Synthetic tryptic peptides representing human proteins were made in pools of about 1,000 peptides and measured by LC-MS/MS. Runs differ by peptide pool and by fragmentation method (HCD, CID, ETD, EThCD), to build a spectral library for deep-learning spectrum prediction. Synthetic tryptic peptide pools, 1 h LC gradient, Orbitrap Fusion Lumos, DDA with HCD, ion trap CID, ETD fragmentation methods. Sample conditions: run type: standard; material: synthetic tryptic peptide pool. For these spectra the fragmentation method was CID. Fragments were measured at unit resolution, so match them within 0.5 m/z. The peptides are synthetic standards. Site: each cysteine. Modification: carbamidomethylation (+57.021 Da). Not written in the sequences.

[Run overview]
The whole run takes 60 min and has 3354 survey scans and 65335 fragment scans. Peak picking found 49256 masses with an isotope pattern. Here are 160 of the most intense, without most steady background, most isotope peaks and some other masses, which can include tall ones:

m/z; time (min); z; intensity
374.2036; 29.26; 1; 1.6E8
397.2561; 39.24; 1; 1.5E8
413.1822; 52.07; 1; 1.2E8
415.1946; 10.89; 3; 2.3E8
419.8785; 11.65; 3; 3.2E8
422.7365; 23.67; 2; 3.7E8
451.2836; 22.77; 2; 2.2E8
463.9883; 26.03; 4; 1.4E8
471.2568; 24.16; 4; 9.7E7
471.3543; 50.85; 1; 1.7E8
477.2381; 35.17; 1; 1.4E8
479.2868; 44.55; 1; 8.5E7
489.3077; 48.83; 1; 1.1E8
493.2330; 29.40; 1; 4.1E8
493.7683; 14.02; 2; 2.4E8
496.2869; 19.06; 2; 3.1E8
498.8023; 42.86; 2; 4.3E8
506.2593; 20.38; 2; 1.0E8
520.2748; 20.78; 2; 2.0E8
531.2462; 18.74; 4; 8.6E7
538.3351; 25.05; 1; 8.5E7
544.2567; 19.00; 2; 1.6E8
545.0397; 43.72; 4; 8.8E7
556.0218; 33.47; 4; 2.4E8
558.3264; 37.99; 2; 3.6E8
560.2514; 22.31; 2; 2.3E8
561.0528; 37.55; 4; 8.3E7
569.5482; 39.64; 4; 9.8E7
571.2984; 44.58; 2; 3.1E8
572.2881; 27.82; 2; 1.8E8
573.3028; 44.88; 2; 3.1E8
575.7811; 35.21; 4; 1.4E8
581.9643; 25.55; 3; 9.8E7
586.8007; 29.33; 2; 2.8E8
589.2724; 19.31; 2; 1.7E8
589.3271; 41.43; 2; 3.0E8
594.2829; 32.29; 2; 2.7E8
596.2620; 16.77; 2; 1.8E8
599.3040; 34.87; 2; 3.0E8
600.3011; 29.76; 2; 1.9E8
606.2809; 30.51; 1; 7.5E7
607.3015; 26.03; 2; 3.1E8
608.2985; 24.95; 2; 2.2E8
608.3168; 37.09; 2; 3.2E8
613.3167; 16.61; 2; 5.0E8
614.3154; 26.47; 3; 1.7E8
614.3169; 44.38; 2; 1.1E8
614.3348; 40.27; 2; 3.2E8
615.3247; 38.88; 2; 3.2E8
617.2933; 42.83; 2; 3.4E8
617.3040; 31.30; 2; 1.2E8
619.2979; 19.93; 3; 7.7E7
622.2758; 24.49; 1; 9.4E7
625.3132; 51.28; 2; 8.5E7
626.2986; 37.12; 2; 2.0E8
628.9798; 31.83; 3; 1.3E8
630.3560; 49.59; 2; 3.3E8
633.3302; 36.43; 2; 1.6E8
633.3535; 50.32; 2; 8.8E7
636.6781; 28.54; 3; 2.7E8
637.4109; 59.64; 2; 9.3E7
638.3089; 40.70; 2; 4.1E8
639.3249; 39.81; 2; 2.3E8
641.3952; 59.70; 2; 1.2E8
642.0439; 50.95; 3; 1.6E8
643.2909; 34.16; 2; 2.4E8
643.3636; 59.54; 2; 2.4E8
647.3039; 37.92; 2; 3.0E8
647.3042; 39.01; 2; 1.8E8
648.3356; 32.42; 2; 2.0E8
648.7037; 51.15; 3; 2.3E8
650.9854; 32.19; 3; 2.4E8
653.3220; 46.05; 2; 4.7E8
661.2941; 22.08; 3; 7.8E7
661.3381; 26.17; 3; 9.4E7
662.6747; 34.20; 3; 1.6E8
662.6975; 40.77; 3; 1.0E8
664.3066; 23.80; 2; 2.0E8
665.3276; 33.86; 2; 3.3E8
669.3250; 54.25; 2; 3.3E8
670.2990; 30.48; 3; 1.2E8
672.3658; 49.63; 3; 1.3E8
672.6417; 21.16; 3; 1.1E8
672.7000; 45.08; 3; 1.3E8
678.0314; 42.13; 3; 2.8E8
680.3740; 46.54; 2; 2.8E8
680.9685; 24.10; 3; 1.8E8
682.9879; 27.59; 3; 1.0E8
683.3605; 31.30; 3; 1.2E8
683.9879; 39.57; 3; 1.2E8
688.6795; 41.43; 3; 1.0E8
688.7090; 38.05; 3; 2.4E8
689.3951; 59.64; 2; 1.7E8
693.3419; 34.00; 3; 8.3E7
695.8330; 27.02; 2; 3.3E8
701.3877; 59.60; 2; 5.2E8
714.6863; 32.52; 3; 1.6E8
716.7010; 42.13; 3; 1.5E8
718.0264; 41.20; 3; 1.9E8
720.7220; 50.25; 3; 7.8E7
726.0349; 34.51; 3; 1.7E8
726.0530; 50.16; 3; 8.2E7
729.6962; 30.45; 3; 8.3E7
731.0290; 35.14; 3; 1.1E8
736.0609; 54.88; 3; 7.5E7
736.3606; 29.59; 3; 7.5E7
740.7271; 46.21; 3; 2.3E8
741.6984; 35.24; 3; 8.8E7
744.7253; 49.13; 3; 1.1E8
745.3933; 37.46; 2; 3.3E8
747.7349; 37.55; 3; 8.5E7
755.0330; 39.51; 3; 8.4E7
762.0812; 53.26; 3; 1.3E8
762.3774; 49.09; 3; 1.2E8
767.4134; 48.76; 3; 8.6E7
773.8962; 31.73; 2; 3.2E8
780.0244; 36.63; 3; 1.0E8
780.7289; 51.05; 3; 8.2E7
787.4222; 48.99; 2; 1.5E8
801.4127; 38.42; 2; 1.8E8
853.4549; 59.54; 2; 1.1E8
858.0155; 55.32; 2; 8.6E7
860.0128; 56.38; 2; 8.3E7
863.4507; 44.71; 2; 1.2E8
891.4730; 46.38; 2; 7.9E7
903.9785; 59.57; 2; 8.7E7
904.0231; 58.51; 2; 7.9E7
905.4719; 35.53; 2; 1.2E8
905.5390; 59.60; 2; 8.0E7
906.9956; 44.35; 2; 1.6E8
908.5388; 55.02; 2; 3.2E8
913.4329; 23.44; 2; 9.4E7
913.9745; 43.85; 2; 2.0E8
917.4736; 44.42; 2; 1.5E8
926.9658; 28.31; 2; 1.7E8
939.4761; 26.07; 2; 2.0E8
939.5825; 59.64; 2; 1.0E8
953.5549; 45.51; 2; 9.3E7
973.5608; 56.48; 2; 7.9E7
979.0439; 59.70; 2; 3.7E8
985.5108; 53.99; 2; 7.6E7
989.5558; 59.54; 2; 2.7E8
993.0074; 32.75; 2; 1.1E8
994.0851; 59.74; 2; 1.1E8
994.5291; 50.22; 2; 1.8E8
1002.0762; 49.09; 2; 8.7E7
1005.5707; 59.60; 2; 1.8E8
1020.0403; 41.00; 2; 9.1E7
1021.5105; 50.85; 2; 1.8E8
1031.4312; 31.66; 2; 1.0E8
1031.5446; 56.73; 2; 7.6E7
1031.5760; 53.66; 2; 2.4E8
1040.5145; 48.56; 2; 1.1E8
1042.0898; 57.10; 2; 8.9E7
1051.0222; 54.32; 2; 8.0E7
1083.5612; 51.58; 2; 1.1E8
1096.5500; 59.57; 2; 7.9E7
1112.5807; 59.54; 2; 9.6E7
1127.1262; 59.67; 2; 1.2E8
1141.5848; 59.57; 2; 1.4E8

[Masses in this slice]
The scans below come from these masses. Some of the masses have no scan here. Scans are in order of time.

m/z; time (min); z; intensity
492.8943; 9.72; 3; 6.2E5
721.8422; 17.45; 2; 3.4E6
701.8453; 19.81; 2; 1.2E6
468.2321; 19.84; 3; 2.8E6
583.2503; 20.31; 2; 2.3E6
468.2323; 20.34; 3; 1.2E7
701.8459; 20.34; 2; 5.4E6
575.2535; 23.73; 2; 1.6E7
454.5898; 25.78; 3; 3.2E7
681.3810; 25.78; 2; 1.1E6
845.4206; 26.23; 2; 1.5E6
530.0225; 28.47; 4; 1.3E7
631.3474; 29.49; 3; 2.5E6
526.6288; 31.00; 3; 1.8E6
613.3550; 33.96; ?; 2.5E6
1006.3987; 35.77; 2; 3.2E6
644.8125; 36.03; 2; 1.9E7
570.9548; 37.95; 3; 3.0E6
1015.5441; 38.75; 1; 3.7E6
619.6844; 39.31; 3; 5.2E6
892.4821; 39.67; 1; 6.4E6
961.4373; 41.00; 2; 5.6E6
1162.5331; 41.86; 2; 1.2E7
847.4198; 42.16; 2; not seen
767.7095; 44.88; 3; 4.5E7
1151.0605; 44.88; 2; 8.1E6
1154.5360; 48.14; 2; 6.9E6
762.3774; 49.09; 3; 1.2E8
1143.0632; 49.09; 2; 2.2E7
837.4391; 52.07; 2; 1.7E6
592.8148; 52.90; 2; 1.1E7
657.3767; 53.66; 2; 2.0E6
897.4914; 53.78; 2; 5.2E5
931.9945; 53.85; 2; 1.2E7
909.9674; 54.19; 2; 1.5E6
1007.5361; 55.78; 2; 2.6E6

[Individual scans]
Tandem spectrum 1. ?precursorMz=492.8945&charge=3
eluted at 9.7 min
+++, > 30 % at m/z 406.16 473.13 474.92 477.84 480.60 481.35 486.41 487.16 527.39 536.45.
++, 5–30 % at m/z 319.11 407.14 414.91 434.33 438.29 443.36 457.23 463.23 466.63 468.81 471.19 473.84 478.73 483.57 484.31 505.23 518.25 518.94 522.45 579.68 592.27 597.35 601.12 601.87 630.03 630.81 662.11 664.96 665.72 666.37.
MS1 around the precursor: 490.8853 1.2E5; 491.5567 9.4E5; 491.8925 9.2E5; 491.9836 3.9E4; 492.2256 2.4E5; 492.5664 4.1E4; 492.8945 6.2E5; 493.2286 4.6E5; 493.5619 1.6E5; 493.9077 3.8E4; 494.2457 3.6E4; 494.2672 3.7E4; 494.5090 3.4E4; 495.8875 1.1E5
Assignment: GPEARDGDSSVSSGR (confident, 99%)
Assigned peaks:
ion	m/z
y3	319.11
y4	406.16
y4 iso1	407.14
b9++	443.36
y5	505.23
b11++	536.45
b12++	579.68
y6	592.27
y12++	597.35

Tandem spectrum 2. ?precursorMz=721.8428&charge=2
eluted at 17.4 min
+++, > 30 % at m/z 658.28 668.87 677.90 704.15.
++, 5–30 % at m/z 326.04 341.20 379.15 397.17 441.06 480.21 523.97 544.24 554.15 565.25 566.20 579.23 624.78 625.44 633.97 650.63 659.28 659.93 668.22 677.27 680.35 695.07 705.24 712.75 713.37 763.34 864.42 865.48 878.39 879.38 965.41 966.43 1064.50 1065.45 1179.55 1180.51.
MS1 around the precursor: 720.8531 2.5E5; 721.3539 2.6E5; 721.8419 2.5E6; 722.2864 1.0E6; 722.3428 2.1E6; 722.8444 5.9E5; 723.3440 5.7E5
Assignment: HPATGTPTTTVDSSA (confident, 99%)
Assigned peaks:
ion	m/z
y4	379.15
b6	565.25
b6 iso1	566.20
y6	579.23
b13++	633.97
b14++	677.27
y7	680.35
precursor-H2O++	712.75
b9	864.42
b9 iso1	865.48
y9	878.39
y9 iso1	879.38
b10	965.41
b10 iso1	966.43
b11	1064.50
b11 iso1	1065.45
b12	1179.55

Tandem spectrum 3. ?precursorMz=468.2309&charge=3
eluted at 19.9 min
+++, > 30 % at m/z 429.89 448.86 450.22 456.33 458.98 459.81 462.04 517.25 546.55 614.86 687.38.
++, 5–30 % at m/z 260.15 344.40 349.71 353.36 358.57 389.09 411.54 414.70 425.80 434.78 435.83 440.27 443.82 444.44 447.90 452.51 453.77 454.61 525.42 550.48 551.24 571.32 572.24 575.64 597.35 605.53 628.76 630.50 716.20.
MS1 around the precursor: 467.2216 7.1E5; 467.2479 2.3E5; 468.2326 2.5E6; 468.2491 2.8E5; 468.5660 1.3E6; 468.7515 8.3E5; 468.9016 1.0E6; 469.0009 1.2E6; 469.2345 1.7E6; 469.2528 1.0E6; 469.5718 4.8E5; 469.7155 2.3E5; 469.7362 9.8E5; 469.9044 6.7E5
Assignment: SSHSSTEGLQELK (confident, 99%)
Assigned peaks:
ion	m/z
y2	260.15
y6++	344.40
b7++	358.57
y3	389.09
b9++	443.82
y4	517.25
y10++	546.55
b11++	572.24
y11++	614.86
b12++	628.76
y5	630.50
y6	687.38
b7	716.20

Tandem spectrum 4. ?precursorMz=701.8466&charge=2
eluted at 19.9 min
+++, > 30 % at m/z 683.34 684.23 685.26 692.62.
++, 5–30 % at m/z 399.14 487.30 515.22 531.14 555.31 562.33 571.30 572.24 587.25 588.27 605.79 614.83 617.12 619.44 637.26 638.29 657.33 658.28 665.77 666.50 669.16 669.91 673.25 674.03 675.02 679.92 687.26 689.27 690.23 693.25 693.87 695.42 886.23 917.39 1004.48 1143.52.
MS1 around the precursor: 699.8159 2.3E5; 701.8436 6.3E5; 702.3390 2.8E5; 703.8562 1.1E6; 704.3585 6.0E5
Assignment: SSHSSTEGLQELK (confident, 99%)
Assigned peaks:
ion	m/z
b4	399.14
b6	587.25
y11++	614.83
y12++	658.28
y6	687.26
precursor-H2O++	692.62
b9	886.23
y8	917.39
y9	1004.48
b11	1143.52

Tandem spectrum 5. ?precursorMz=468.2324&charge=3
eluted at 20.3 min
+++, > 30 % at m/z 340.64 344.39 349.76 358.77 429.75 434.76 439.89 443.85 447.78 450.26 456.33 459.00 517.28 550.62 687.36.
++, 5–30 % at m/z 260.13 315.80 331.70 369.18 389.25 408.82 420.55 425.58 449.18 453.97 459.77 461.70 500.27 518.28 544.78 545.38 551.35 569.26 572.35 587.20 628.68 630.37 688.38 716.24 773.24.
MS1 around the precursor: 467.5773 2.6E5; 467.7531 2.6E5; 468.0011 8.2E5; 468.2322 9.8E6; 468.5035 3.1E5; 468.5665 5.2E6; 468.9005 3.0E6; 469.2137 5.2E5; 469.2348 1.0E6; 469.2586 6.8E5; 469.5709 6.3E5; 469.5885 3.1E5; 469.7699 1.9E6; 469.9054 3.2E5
Same precursor as scan 3 and at about the same time. The peaks in common include scan 3's b11++, b12++, y2, y3, y4, y5, y6 and y6++.
Assignment: SSHSSTEGLQELK (confident, 99%)
Assigned peaks:
ion	m/z
y2	260.13
y5++	315.80
y6++	344.39
b7-H2O++	349.76
b7++	358.77
y3	389.25
y7++	408.82
b9++	443.85
y8++	459.00
y4-NH3	500.27
y4	517.28
y4 iso1	518.28
b6-H2O	569.26
b11++	572.35
b6	587.20
b12++	628.68
y5	630.37
y6	687.36
y6 iso1	688.38
b7	716.24
b8	773.24

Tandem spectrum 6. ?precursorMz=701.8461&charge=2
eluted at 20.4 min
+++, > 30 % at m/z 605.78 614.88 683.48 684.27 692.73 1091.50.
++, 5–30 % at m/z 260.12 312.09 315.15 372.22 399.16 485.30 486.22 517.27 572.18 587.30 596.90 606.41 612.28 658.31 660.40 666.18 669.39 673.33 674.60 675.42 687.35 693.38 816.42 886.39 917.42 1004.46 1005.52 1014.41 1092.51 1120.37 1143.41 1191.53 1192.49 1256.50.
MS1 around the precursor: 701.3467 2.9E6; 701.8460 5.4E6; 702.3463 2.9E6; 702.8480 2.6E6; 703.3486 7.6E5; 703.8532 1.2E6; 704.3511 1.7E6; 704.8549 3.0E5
The same precursor as scan 4 and at about the same time. Shared peaks include that scan's b6, b9, b11, y6, y8, y9, y11++ and y12++.
Assignment: SSHSSTEGLQELK (confident, 99%)
Assigned peaks:
ion	m/z
y2	260.12
b3	312.09
y3-NH3	372.22
b4	399.16
y4	517.27
b11++	572.18
b6	587.30
y11-H2O++	605.78
y5-H2O	612.28
y11++	614.88
y12++	658.31
y6-H2O	669.39
y6	687.35
precursor-H2O++	692.73
y7	816.42
b9	886.39
y8	917.42
y9	1004.46
y9 iso1	1005.52
b10	1014.41
y10	1091.50
y10 iso1	1092.51
b11	1143.41
b12	1256.50

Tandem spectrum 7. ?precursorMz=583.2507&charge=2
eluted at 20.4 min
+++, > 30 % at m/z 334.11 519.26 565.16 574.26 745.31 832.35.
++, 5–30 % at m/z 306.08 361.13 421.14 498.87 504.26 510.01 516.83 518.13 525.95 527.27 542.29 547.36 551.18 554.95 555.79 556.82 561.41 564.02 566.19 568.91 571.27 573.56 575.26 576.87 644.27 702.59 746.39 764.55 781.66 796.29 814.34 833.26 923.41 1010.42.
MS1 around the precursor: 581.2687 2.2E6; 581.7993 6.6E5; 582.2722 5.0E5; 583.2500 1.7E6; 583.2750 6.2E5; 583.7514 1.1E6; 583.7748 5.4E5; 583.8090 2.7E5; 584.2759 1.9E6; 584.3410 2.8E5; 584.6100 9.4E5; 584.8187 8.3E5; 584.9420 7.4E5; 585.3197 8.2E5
Assignment: M[Oxidation]WSTGPEARD (confident, 98%)
Assigned peaks:
ion	m/z
a2	306.08
b2	334.11
y3	361.13
b3	421.14
b4-H2O	504.26
y9++	510.01
b9++	516.83
a5	551.18
precursor-H2O++	574.26
y6	644.27
y7	745.31
y7 iso1	746.39
y8-H2O	814.34
y8	832.35
y8 iso1	833.26

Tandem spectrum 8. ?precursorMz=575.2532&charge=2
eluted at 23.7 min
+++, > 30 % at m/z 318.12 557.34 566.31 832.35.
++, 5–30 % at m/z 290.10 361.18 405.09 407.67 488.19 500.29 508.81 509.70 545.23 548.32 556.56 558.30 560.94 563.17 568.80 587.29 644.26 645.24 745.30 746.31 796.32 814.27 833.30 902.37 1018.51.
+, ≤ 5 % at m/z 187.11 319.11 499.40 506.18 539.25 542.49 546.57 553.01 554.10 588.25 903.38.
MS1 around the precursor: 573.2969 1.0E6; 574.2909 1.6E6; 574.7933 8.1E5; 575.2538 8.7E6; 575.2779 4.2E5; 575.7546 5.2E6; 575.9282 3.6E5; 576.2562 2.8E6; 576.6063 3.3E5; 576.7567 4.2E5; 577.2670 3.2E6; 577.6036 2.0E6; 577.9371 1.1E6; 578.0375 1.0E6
Relative to scan 7, this peptide measures about 16.00 Da lighter. Recurring here: scan 7's y3, y6, y7 and y8. Shifted by that mass, divided by the ion's charge: that scan's b2 to 318.12, b3 to 405.09, b9++ to 508.81.
Assignment: MWSTGPEARD (confident, 99%)
Assigned peaks:
ion	m/z
y2 or a2	290.10
b2	318.12
y3	361.18
b3	405.09
y8-H2O++	407.67
b4-H2O	488.19
b4	506.18
b9++	508.81
b5-H2O	545.23
b5	563.17
precursor-H2O++	566.31
y5	587.29
y5 iso1	588.25
y6	644.26
y6 iso1	645.24
y7	745.30
y7 iso1	746.31
y8-H2O	814.27
y8	832.35
y8 iso1	833.30
y9	1018.51

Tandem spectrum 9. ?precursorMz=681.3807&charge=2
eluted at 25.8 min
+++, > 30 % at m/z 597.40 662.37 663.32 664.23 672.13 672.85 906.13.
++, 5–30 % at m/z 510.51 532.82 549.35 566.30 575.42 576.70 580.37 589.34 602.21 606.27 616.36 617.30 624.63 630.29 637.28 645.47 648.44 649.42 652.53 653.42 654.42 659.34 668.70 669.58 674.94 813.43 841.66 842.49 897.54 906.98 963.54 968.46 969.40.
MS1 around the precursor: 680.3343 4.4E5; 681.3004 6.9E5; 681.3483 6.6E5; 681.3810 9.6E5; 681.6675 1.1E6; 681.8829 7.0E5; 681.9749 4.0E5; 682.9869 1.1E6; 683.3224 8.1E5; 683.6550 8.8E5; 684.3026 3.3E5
Assignment: ALLTSLDVHHQK (confident, 99%)
Assigned peaks:
ion	m/z
y9++	532.82
y4	549.35
y5-H2O	630.29
y5	648.44
precursor-H2O++	672.13
b8	813.43
y8	963.54

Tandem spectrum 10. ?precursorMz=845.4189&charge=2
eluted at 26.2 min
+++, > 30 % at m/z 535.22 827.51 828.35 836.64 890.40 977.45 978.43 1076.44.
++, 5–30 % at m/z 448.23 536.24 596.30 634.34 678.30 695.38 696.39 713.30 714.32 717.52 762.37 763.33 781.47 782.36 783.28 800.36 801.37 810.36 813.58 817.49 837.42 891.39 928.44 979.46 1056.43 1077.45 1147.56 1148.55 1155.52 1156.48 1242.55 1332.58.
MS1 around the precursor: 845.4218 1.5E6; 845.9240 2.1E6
Assignment: AGQTGQAVSGAQVSSWR (confident, 99%)
Assigned peaks:
ion	m/z
y3	448.23
y4	535.22
y4 iso1	536.24
b7-H2O	596.30
y5	634.34
b8-H2O	695.38
b8	713.30
b8 iso1	714.32
y14++	717.52
y6	762.37
y6 iso1	763.33
y15++	781.47
b9	800.36
y16++	810.36
precursor-H2O++	836.64
y8	890.40
y8 iso1	891.39
b11	928.44
y9	977.45
y9 iso1	978.43
b12	1056.43
y10	1076.44
y10 iso1	1077.45
y11	1147.56
y11 iso1	1148.55
b13	1155.52
b13 iso1	1156.48
b14	1242.55
y13	1332.58

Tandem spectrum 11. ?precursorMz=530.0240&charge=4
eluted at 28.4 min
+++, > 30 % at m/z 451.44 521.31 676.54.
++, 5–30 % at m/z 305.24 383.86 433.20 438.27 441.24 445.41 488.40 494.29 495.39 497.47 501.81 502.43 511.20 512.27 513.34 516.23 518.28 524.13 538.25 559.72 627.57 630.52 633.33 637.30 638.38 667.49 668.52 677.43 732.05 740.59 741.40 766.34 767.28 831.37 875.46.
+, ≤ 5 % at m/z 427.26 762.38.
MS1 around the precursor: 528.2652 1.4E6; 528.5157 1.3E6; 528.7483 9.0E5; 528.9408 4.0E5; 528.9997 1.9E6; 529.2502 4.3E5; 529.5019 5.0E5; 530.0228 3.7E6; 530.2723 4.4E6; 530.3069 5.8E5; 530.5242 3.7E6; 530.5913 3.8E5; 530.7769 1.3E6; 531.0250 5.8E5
Assignment: LPETPVEPTYHLPSSQGHK (confident, 99%)
Assigned peaks:
ion	m/z
b7++	383.86
y8++	427.26
b4	441.24
y12+++	451.44
b5	538.25
y15+++	559.72
b6	637.30
b6 iso1	638.38
y12-H2O++	667.49
y12++	676.54
y13-H2O++	732.05
b7	766.34
b7 iso1	767.28

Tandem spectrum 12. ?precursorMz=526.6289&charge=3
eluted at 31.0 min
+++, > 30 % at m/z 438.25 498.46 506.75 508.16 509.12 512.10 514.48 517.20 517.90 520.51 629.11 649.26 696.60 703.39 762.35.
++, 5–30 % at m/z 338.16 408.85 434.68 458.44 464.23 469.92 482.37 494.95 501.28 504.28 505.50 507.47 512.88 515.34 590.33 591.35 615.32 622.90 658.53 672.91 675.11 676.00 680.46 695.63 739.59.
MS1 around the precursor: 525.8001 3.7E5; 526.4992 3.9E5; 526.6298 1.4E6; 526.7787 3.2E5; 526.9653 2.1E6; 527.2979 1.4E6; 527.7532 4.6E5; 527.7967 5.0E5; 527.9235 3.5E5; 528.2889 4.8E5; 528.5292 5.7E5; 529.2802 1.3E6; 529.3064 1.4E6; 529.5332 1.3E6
Assignment: GQKYLIIM[Oxidation]NPGISK (confident, 99%)
Assigned peaks:
ion	m/z
b7++	408.85
y8++	438.25
b8++	482.37
y9++	494.95
y5	501.28
b5	590.33
y6	615.32
b12++	672.91
b6	703.39
y7	762.35

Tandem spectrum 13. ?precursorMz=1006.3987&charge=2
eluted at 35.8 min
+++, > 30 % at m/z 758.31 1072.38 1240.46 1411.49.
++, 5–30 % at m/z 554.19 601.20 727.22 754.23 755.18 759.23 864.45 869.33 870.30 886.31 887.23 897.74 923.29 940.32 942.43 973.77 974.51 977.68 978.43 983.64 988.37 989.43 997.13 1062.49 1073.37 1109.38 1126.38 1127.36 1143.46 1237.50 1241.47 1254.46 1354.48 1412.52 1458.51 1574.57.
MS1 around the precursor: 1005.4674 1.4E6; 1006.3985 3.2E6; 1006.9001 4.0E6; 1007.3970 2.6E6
Assignment: GCGYYGNPAWQGFCSKC (confident, 99%)
Assigned peaks:
ion	m/z
y4	554.19
b5	601.20
b7-H2O	754.23
b7-NH3	755.18
y6	758.31
y6 iso1	759.23
y7	886.31
y7 iso1	887.23
y15++	897.74
b9-NH3	923.29
b9	940.32
y8	1072.38
y8 iso1	1073.37
b10-NH3	1109.38
b10	1126.38
b10 iso1	1127.36
y9	1143.46
b11-NH3	1237.50
y10	1240.46
y10 iso1	1241.47
b11	1254.46
y11	1354.48
y12	1411.49
y12 iso1	1412.52
b13	1458.51
y13	1574.57

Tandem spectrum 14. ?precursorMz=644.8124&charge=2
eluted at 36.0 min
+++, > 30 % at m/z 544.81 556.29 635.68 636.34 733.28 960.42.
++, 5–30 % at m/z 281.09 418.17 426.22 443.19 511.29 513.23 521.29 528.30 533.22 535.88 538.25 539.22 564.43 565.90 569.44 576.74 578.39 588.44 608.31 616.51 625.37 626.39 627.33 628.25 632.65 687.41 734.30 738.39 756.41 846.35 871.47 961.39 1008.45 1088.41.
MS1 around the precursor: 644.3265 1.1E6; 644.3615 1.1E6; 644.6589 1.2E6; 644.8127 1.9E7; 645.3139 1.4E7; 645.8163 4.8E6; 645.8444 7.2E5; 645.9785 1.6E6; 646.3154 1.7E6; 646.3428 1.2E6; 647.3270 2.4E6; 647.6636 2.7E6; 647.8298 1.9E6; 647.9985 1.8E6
Assignment: LSQNLSLDHFD (confident, 99%)
Assigned peaks:
ion	m/z
y2	281.09
y3	418.17
b4-NH3	426.22
b4	443.19
a5	528.30
y4	533.22
y9-H2O++	535.88
b5-H2O	538.25
b5-NH3	539.22
y9++	544.81
b5	556.29
b10++	578.39
y10++	588.44
b6-H2O	625.37
precursor-H2O++	635.68
y6	733.28
y6 iso1	734.30
b7-H2O	738.39
b7	756.41
y7	846.35
b8	871.47
y8	960.42
y8 iso1	961.39
b9	1008.45
y9	1088.41

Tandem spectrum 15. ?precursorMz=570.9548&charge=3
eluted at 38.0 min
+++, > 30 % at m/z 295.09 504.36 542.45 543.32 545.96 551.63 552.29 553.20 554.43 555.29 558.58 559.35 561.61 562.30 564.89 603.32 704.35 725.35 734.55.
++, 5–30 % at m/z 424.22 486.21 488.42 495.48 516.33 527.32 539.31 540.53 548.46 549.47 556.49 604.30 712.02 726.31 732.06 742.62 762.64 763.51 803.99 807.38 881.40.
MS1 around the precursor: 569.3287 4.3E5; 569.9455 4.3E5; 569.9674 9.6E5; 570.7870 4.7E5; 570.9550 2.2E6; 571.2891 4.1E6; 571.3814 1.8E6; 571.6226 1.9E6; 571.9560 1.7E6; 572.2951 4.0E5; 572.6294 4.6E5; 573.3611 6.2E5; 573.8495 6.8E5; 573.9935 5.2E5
Assignment: NECGKAFSLTSDLIR (confident, 99%)
Assigned peaks:
ion	m/z
b5++	295.09
b9-H2O++	495.48
b9++	504.36
y4	516.33
y10++	561.61
precursor-H2O+++	564.89
y5	603.32
y5 iso1	604.30
y6	704.35
y13++	734.55
b7	807.38

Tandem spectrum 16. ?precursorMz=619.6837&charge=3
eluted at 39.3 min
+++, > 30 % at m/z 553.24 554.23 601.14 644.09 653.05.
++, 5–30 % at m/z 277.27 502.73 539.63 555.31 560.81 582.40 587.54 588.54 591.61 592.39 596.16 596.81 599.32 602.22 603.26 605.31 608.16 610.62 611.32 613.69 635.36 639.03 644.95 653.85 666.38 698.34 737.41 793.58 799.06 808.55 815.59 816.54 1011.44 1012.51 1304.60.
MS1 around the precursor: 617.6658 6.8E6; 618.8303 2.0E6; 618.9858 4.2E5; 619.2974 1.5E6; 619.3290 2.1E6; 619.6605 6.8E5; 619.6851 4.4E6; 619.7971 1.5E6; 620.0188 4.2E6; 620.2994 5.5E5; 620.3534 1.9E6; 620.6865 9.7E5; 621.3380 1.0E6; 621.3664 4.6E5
Assignment: QHLAALSSLQAALPPSPR (fairly confident, 90%)
Assigned peaks:
ion	m/z
y5++	277.27
y5	553.24
y5 iso1	554.23
b11++	560.81
b12-H2O++	587.54
b12++	596.16
precursor-H2O+++	613.69
b13-H2O++	644.09
b13++	653.05
y6	666.38
y7	737.41
b16++	793.58
b13	1304.60

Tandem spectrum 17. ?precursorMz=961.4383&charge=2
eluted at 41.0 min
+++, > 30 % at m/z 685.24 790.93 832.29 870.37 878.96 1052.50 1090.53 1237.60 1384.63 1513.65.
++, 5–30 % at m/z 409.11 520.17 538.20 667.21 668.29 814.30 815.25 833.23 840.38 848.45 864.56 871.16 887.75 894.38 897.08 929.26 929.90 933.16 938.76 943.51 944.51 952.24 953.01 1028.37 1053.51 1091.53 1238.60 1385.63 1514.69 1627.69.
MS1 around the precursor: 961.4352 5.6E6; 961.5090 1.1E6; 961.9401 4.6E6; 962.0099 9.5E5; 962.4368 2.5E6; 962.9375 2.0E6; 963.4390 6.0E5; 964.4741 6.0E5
Assignment: IIDVNDHSPVFFENEM[Oxidation] (confident, 99%)
Assigned peaks:
ion	m/z
y3	409.11
y4-H2O	520.17
y4	538.20
y5-H2O	667.21
y5	685.24
y13++	790.93
y6-H2O	814.30
y6-NH3	815.25
y6	832.29
y6 iso1	833.23
y14++	848.45
b15++	878.96
b8	894.38
precursor-H2O++	952.24
y8	1028.37
b10	1090.53
b10 iso1	1091.53
b11	1237.60
b11 iso1	1238.60
b12	1384.63
b12 iso1	1385.63
b13	1513.65
b13 iso1	1514.69
b14	1627.69

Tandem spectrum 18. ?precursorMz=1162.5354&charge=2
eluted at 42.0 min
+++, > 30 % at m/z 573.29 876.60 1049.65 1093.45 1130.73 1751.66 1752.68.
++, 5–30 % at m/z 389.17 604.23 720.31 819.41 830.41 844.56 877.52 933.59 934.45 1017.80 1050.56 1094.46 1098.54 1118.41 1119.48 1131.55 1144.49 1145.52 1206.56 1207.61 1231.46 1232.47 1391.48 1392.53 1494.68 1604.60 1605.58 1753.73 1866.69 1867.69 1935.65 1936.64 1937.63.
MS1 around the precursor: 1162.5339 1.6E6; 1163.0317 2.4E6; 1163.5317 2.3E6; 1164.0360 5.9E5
Assignment: ILCADPCCQICNVM[Oxidation]ALEIK (confident, 99%)
Assigned peaks:
ion	m/z
y3	389.17
y5	573.29
y10++	604.23
y6	720.31
y7	819.41
b7	830.41
y14++	876.60
y8	933.59
y8 iso1	934.45
y17++	1049.65
y9	1093.45
y9 iso1	1094.46
b9	1118.41
b9 iso1	1119.48
y10	1206.56
y10 iso1	1207.61
b10	1231.46
b10 iso1	1232.47
b11	1391.48
b11 iso1	1392.53
y12	1494.68
b13	1604.60
y14 or b14	1751.66
y15	1866.69
y15 iso1	1867.69
b16	1935.65

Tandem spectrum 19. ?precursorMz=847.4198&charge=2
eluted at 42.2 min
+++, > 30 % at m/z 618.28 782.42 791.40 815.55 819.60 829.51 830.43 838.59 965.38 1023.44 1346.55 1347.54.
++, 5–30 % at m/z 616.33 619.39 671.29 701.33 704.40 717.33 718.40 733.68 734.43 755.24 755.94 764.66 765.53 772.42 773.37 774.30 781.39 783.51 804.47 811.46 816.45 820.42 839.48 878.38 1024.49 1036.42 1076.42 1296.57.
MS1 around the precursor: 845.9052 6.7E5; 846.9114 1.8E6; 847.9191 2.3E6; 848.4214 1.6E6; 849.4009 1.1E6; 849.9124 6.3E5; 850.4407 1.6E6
Assignment: GYYTSVEIYGLDSVK (tentative, 60%) or something else (tentative, 40%)
Assigned peaks:
ion	m/z
y6	618.28
y6 iso1	619.39
b6	671.29
y7	781.39
precursor-H2O++	838.59
y9	1023.44
y9 iso1	1024.49
b9	1076.42

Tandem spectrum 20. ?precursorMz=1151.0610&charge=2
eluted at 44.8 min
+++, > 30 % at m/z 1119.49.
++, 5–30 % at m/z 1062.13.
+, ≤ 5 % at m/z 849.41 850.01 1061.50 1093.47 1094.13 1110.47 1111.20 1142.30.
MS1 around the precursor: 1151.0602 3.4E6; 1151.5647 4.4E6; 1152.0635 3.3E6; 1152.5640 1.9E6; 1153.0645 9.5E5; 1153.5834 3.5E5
Assignment: DVM[Oxidation]LENFRNLASVGYQLCR (tentative, 60%) or something else (tentative, 40%)
Assigned peaks: none made

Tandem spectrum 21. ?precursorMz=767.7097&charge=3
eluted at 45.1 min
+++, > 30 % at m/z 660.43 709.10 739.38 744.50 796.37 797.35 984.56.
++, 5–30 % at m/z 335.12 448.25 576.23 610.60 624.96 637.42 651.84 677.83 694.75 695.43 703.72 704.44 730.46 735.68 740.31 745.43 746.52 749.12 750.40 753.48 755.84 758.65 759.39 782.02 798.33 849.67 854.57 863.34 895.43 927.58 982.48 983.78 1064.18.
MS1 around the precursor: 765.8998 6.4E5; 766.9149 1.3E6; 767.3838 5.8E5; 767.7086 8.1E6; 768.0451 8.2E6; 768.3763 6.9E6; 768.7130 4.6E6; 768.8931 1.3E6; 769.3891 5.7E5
Assignment: DVM[Oxidation]LENFRNLASVGYQLCR (confident, 99%)
Assigned peaks:
ion	m/z
y2	335.12
y3	448.25
y4 or a5	576.23
b10++	624.96
b11++	660.43
b12++	703.72
y5	739.38
y5 iso1	740.31
b13-H2O++	744.50
b13++	753.48
b14++	782.02
y6	796.37
y6 iso1	797.35
y14++	849.67
b15-H2O++	854.57
b15++	863.34
y7	895.43
b16++	927.58
y8	982.48
b18++	1064.18

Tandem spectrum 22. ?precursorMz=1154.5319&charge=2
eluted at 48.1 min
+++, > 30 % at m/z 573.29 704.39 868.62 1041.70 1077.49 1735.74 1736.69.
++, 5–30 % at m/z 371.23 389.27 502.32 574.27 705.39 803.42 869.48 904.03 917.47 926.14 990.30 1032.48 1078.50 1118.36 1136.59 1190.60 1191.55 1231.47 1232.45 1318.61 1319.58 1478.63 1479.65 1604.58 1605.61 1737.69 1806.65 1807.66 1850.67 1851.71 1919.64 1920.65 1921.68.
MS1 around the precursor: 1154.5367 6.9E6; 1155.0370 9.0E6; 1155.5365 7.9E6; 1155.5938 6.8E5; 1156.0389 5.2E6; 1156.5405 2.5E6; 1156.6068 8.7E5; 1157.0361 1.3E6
Against scan 18, the neutral mass is about 16.01 Da lighter. The peaks in common include scan 18's b9, b10, b13, y3 and y5. Moved by the same mass: scan 18's b16 to 1919.64, y6 to 704.39, y7 to 803.42, y8 to 917.47, y9 to 1077.49.
Assignment: ILCADPCCQICNVMALEIK (confident, 99%)
Assigned peaks:
ion	m/z
y3-H2O	371.23
y3	389.27
y4	502.32
y5	573.29
y5 iso1	574.27
y6	704.39
y6 iso1	705.39
y7	803.42
y14++	868.62
y8	917.47
y15++	926.14
b8	990.30
y17-H2O++	1032.48
y17++	1041.70
y9	1077.49
y9 iso1	1078.50
b9	1118.36
y10	1190.60
y10 iso1	1191.55
b10	1231.47
b10 iso1	1232.45
y11	1318.61
y11 iso1	1319.58
y12	1478.63
y12 iso1	1479.65
b13	1604.58
b13 iso1	1605.61
y14	1735.74
y14 iso1	1736.69
b15	1806.65
b15 iso1	1807.66
y15	1850.67
y15 iso1	1851.71
b16	1919.64
b16 iso1	1920.65

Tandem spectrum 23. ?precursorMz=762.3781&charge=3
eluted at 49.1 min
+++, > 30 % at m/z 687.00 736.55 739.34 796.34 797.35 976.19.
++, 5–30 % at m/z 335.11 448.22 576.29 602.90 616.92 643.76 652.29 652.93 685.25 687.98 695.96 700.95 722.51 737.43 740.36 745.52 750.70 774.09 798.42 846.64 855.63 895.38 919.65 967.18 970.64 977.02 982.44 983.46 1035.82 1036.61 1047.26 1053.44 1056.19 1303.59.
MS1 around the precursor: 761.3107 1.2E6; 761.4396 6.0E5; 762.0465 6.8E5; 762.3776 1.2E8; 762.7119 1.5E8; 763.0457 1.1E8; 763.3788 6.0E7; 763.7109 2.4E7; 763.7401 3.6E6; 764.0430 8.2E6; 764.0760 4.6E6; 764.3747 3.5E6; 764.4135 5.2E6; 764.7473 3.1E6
Compared with scan 21, the neutral mass is about 15.99 Da lighter. Recurring here: scan 21's y2, y3, y5, y6, y7 and y8. Shifted by that mass, divided by the ion's charge: that scan's b10++ to 616.92, b11++ to 652.29, b12++ to 695.96, b13++ to 745.52, b14++ to 774.09.
Assignment: DVMLENFRNLASVGYQLCR (confident, 99%)
Assigned peaks:
ion	m/z
y2	335.11
y3	448.22
y4	576.29
b10++	616.92
b11++	652.29
b6-NH3	685.25
b12-H2O++	687.00
b12++	695.96
b13-H2O++	736.55
y5	739.34
y5 iso1	740.36
b13++	745.52
b14++	774.09
y6	796.34
y6 iso1	797.35
b15-H2O++	846.64
b15++	855.63
y7	895.38
b16++	919.65
b17-H2O++	967.18
y16++	970.64
b17++	976.19
y8	982.44
y8 iso1	983.46
y17++	1035.82
y9	1053.44
b18++	1056.19
b11	1303.59

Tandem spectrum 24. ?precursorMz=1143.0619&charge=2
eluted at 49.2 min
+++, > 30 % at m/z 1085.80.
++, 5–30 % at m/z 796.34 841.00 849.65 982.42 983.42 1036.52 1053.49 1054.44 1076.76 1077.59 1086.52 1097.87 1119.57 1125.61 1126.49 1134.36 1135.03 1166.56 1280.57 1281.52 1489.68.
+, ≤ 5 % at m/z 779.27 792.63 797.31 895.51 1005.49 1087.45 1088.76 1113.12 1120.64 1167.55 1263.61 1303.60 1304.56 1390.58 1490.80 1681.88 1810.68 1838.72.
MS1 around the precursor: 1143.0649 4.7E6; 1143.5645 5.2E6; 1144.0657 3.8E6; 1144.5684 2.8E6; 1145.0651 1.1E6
The same neutral mass as scan 23, at another charge and at about the same time. The peaks in common include scan 23's b11, y6, y7, y8 and y9.
Assignment: DVMLENFRNLASVGYQLCR (confident, 99%)
Assigned peaks:
ion	m/z
y6-NH3	779.27
y6	796.34
y6 iso1	797.31
y14++	849.65
y7	895.51
y8	982.42
y8 iso1	983.42
b8	1005.49
y9	1053.49
y9 iso1	1054.44
y18++	1085.80
b9	1119.57
b9 iso1	1120.64
precursor-H2O++	1134.36
precursor-NH3++	1135.03
y10	1166.56
y10 iso1	1167.55
y11-NH3	1263.61
y11	1280.57
y11 iso1	1281.52
b11	1303.60
b11 iso1	1304.56
b12	1390.58
b13	1489.68
b13 iso1	1490.80
a15	1681.88

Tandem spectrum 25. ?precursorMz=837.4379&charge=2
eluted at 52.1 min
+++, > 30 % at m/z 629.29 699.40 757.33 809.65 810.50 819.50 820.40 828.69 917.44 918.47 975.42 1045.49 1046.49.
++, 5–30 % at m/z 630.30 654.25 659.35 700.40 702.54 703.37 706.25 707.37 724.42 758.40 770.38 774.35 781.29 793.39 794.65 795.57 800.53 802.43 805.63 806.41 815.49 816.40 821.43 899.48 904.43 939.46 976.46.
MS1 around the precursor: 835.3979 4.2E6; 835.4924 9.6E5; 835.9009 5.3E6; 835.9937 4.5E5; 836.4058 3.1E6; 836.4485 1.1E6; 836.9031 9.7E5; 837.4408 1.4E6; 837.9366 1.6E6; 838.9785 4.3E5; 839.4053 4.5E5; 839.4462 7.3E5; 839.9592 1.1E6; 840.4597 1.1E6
Assignment: LLTEEIAFQPLAEEA (fairly confident, 90%)
Assigned peaks:
ion	m/z
y6	629.29
y6 iso1	630.30
b6	699.40
b6 iso1	700.40
y7	757.33
y7 iso1	758.40
b7	770.38
precursor-H2O++	828.69
b8-H2O	899.48
y8	904.43
b8	917.44
b8 iso1	918.47
y9	975.42
y9 iso1	976.46
b9	1045.49
b9 iso1	1046.49

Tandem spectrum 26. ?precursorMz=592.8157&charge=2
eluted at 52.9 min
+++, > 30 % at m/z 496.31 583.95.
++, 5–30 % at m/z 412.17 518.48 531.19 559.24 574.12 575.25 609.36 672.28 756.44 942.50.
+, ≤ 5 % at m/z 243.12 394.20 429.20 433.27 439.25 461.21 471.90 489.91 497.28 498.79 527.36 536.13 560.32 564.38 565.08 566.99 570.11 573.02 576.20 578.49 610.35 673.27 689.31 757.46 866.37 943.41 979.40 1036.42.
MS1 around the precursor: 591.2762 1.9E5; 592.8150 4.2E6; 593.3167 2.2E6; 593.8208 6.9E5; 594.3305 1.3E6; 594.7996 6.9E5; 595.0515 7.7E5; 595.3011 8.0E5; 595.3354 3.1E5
Assignment: QNWFLGHLGL (confident, 99%)
Assigned peaks:
ion	m/z
b2	243.12
b3-NH3	412.17
b3	429.20
y4	439.25
y8++	471.90
y5	496.31
y5 iso1	497.28
b4-NH3	559.24
b4-NH3 iso1	560.32
b4	576.20
precursor-H2O++	583.95
y6	609.36
y6 iso1	610.35
b5-NH3	672.28
b5-NH3 iso1	673.27
b5	689.31
y7	756.44
y7 iso1	757.46
b7-NH3	866.37
y8	942.50
y8 iso1	943.41
b8-NH3	979.40
b9-NH3	1036.42

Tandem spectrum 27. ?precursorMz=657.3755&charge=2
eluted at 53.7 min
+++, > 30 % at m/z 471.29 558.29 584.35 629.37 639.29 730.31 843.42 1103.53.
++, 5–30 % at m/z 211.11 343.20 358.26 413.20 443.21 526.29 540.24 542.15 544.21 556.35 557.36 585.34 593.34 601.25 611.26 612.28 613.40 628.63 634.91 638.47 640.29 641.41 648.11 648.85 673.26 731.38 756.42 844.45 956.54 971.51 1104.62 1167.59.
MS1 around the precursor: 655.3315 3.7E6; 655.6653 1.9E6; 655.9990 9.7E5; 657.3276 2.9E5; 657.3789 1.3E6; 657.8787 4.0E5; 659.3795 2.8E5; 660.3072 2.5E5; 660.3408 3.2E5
Assignment: PLFLLGDSQPVK (confident, 99%)
Assigned peaks:
ion	m/z
b2	211.11
y3	343.20
b3	358.26
y8-H2O++	413.20
a4	443.21
y4 or b4	471.29
y5-H2O	540.24
a5	556.35
y5	558.29
b5	584.35
b5 iso1	585.34
a6	613.40
b6	641.41
y6	673.26
y7	730.31
y7 iso1	731.38
b7	756.42
y8	843.42
y8 iso1	844.45
y9	956.54
b9	971.51
y10	1103.53
y10 iso1	1104.62
b11	1167.59

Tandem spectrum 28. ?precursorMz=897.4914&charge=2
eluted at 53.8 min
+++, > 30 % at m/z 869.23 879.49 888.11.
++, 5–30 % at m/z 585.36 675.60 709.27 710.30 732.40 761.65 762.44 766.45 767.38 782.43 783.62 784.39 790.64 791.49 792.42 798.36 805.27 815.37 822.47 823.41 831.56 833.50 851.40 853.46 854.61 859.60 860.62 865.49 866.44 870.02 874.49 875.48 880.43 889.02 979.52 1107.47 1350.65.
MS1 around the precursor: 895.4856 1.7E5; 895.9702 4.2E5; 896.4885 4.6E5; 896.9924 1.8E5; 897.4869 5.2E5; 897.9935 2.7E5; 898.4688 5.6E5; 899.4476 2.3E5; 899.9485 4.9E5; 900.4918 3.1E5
Assignment: unassigned

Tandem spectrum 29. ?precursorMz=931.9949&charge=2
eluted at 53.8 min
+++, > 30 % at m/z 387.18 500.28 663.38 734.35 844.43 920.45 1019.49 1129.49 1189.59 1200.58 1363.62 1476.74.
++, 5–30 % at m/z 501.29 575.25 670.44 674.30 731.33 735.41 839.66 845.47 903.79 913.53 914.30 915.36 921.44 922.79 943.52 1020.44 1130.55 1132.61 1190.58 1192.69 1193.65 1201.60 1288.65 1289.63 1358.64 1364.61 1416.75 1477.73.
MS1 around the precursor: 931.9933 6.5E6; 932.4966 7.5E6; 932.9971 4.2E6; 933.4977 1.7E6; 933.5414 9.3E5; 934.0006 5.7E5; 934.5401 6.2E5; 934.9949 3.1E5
Assignment: FVAEQVGLVWAYLPDR (confident, 99%)
Assigned peaks:
ion	m/z
y3	387.18
y4	500.28
y4 iso1	501.29
b5	575.25
y5	663.38
b6	674.30
b7	731.33
y6	734.35
y6 iso1	735.41
b8	844.43
b8 iso1	845.47
y7	920.45
y7 iso1	921.44
precursor-H2O++	922.79
b9	943.52
y8	1019.49
y8 iso1	1020.44
b10	1129.49
b10 iso1	1130.55
y9	1132.61
y10	1189.59
y10 iso1	1190.58
b11	1200.58
b11 iso1	1201.60
y11	1288.65
y11 iso1	1289.63
b12	1363.62
b12 iso1	1364.61
y12	1416.75
b13	1476.74
b13 iso1	1477.73

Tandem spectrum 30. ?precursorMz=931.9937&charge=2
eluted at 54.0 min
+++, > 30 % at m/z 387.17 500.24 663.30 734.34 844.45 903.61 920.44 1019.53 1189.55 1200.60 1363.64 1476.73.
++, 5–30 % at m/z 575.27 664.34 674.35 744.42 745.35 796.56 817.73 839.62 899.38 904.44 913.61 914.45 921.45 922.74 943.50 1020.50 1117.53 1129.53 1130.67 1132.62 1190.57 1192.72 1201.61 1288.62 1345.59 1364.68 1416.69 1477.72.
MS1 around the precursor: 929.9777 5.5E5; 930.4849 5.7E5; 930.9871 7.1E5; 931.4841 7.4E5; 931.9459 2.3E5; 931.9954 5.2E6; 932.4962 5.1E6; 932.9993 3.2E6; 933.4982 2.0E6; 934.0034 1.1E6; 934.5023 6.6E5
Same precursor as scan 29 and at about the same time. The peaks in common include that scan's y5, y6, y7, y8, y9, y10, y11 and y12.
Assignment: FVAEQVGLVWAYLPDR (confident, 99%)
Assigned peaks:
ion	m/z
y3	387.17
y4	500.24
b5	575.27
y5	663.30
y5 iso1	664.34
b6	674.35
y6	734.34
b8	844.45
y7	920.44
y7 iso1	921.45
precursor-H2O++	922.74
b9	943.50
y8	1019.53
y8 iso1	1020.50
b10	1129.53
b10 iso1	1130.67
y9	1132.62
y10	1189.55
y10 iso1	1190.57
b11	1200.60
b11 iso1	1201.61
y11	1288.62
b12-H2O	1345.59
b12	1363.64
b12 iso1	1364.68
y12	1416.69
b13	1476.73
b13 iso1	1477.72

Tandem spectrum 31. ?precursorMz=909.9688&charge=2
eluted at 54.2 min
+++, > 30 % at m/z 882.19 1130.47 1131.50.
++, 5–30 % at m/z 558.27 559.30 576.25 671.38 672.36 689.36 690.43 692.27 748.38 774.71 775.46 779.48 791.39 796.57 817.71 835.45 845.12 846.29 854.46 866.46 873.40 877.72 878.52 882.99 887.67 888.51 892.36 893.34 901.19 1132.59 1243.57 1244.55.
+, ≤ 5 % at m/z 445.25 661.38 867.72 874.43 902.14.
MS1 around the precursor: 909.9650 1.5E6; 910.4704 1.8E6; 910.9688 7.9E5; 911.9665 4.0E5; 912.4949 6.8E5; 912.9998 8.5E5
Assignment: FDLSLLPELVQCQEK (fairly confident, 90%)
Assigned peaks:
ion	m/z
b4-H2O	445.25
b5-H2O	558.27
b5-H2O iso1	559.30
b5	576.25
a6	661.38
b6-H2O	671.38
b6-H2O iso1	672.36
b6	689.36
b6 iso1	690.43
y5	692.27
y6	791.39
precursor-H2O++	901.19
y9	1130.47
y9 iso1	1131.50
y10	1243.57
y10 iso1	1244.55

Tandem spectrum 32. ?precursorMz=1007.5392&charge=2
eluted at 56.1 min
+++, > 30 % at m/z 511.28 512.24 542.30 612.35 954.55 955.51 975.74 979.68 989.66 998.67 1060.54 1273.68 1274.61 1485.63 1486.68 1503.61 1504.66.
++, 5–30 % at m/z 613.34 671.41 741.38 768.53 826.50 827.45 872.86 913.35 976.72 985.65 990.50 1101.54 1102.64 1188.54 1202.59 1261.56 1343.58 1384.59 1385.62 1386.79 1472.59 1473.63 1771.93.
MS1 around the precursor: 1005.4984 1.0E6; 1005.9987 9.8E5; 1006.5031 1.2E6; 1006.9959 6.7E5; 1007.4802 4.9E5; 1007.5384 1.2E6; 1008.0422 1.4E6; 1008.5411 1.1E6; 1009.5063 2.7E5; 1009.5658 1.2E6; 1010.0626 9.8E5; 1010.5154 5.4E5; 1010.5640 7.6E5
Assignment: DPTQWIATFGATITPPAVK (fairly confident, 90%)
Assigned peaks:
ion	m/z
y5	511.28
y5 iso1	512.24
y6	612.35
y6 iso1	613.34
b6	741.38
y8	826.50
b8	913.35
y10	954.55
y10 iso1	955.51
precursor-H2O++	998.67
b9	1060.54
y11	1101.54
y11 iso1	1102.64
b11	1188.54
y12	1202.59
a12	1261.56
y13	1273.68
y13 iso1	1274.61
b13-H2O	1384.59
b13-NH3	1385.62
y14	1386.79
b14-H2O	1485.63
b14-NH3	1486.68
b14	1503.61
b14 iso1	1504.66

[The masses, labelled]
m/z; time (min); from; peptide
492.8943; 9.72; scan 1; GPEARDGDSSVSSGR
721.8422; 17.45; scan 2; HPATGTPTTTVDSSA
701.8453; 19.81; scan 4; SSHSSTEGLQELK
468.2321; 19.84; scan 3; SSHSSTEGLQELK
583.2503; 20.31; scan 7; M[Oxidation]WSTGPEARD
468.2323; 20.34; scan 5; SSHSSTEGLQELK
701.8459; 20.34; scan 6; SSHSSTEGLQELK
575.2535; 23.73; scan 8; MWSTGPEARD
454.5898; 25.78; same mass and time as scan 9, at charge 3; ALLTSLDVHHQK
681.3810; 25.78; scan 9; ALLTSLDVHHQK
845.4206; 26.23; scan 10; AGQTGQAVSGAQVSSWR
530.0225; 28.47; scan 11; LPETPVEPTYHLPSSQGHK
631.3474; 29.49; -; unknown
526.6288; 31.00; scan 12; GQKYLIIM[Oxidation]NPGISK
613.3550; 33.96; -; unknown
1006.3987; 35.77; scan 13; GCGYYGNPAWQGFCSKC
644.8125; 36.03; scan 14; LSQNLSLDHFD
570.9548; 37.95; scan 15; NECGKAFSLTSDLIR
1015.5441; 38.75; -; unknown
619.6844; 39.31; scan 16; QHLAALSSLQAALPPSPR
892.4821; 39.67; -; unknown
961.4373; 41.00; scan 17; IIDVNDHSPVFFENEM[Oxidation]
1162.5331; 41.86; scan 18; ILCADPCCQICNVM[Oxidation]ALEIK
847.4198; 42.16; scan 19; GYYTSVEIYGLDSVK (uncertain)
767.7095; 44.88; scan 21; DVM[Oxidation]LENFRNLASVGYQLCR
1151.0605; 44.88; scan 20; DVM[Oxidation]LENFRNLASVGYQLCR (uncertain)
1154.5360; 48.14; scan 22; ILCADPCCQICNVMALEIK
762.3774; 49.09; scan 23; DVMLENFRNLASVGYQLCR
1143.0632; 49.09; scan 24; DVMLENFRNLASVGYQLCR
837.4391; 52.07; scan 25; LLTEEIAFQPLAEEA
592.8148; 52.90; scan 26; QNWFLGHLGL
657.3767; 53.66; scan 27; PLFLLGDSQPVK
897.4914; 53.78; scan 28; unknown
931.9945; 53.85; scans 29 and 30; FVAEQVGLVWAYLPDR
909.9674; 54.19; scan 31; FDLSLLPELVQCQEK
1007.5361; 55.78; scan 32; DPTQWIATFGATITPPAVK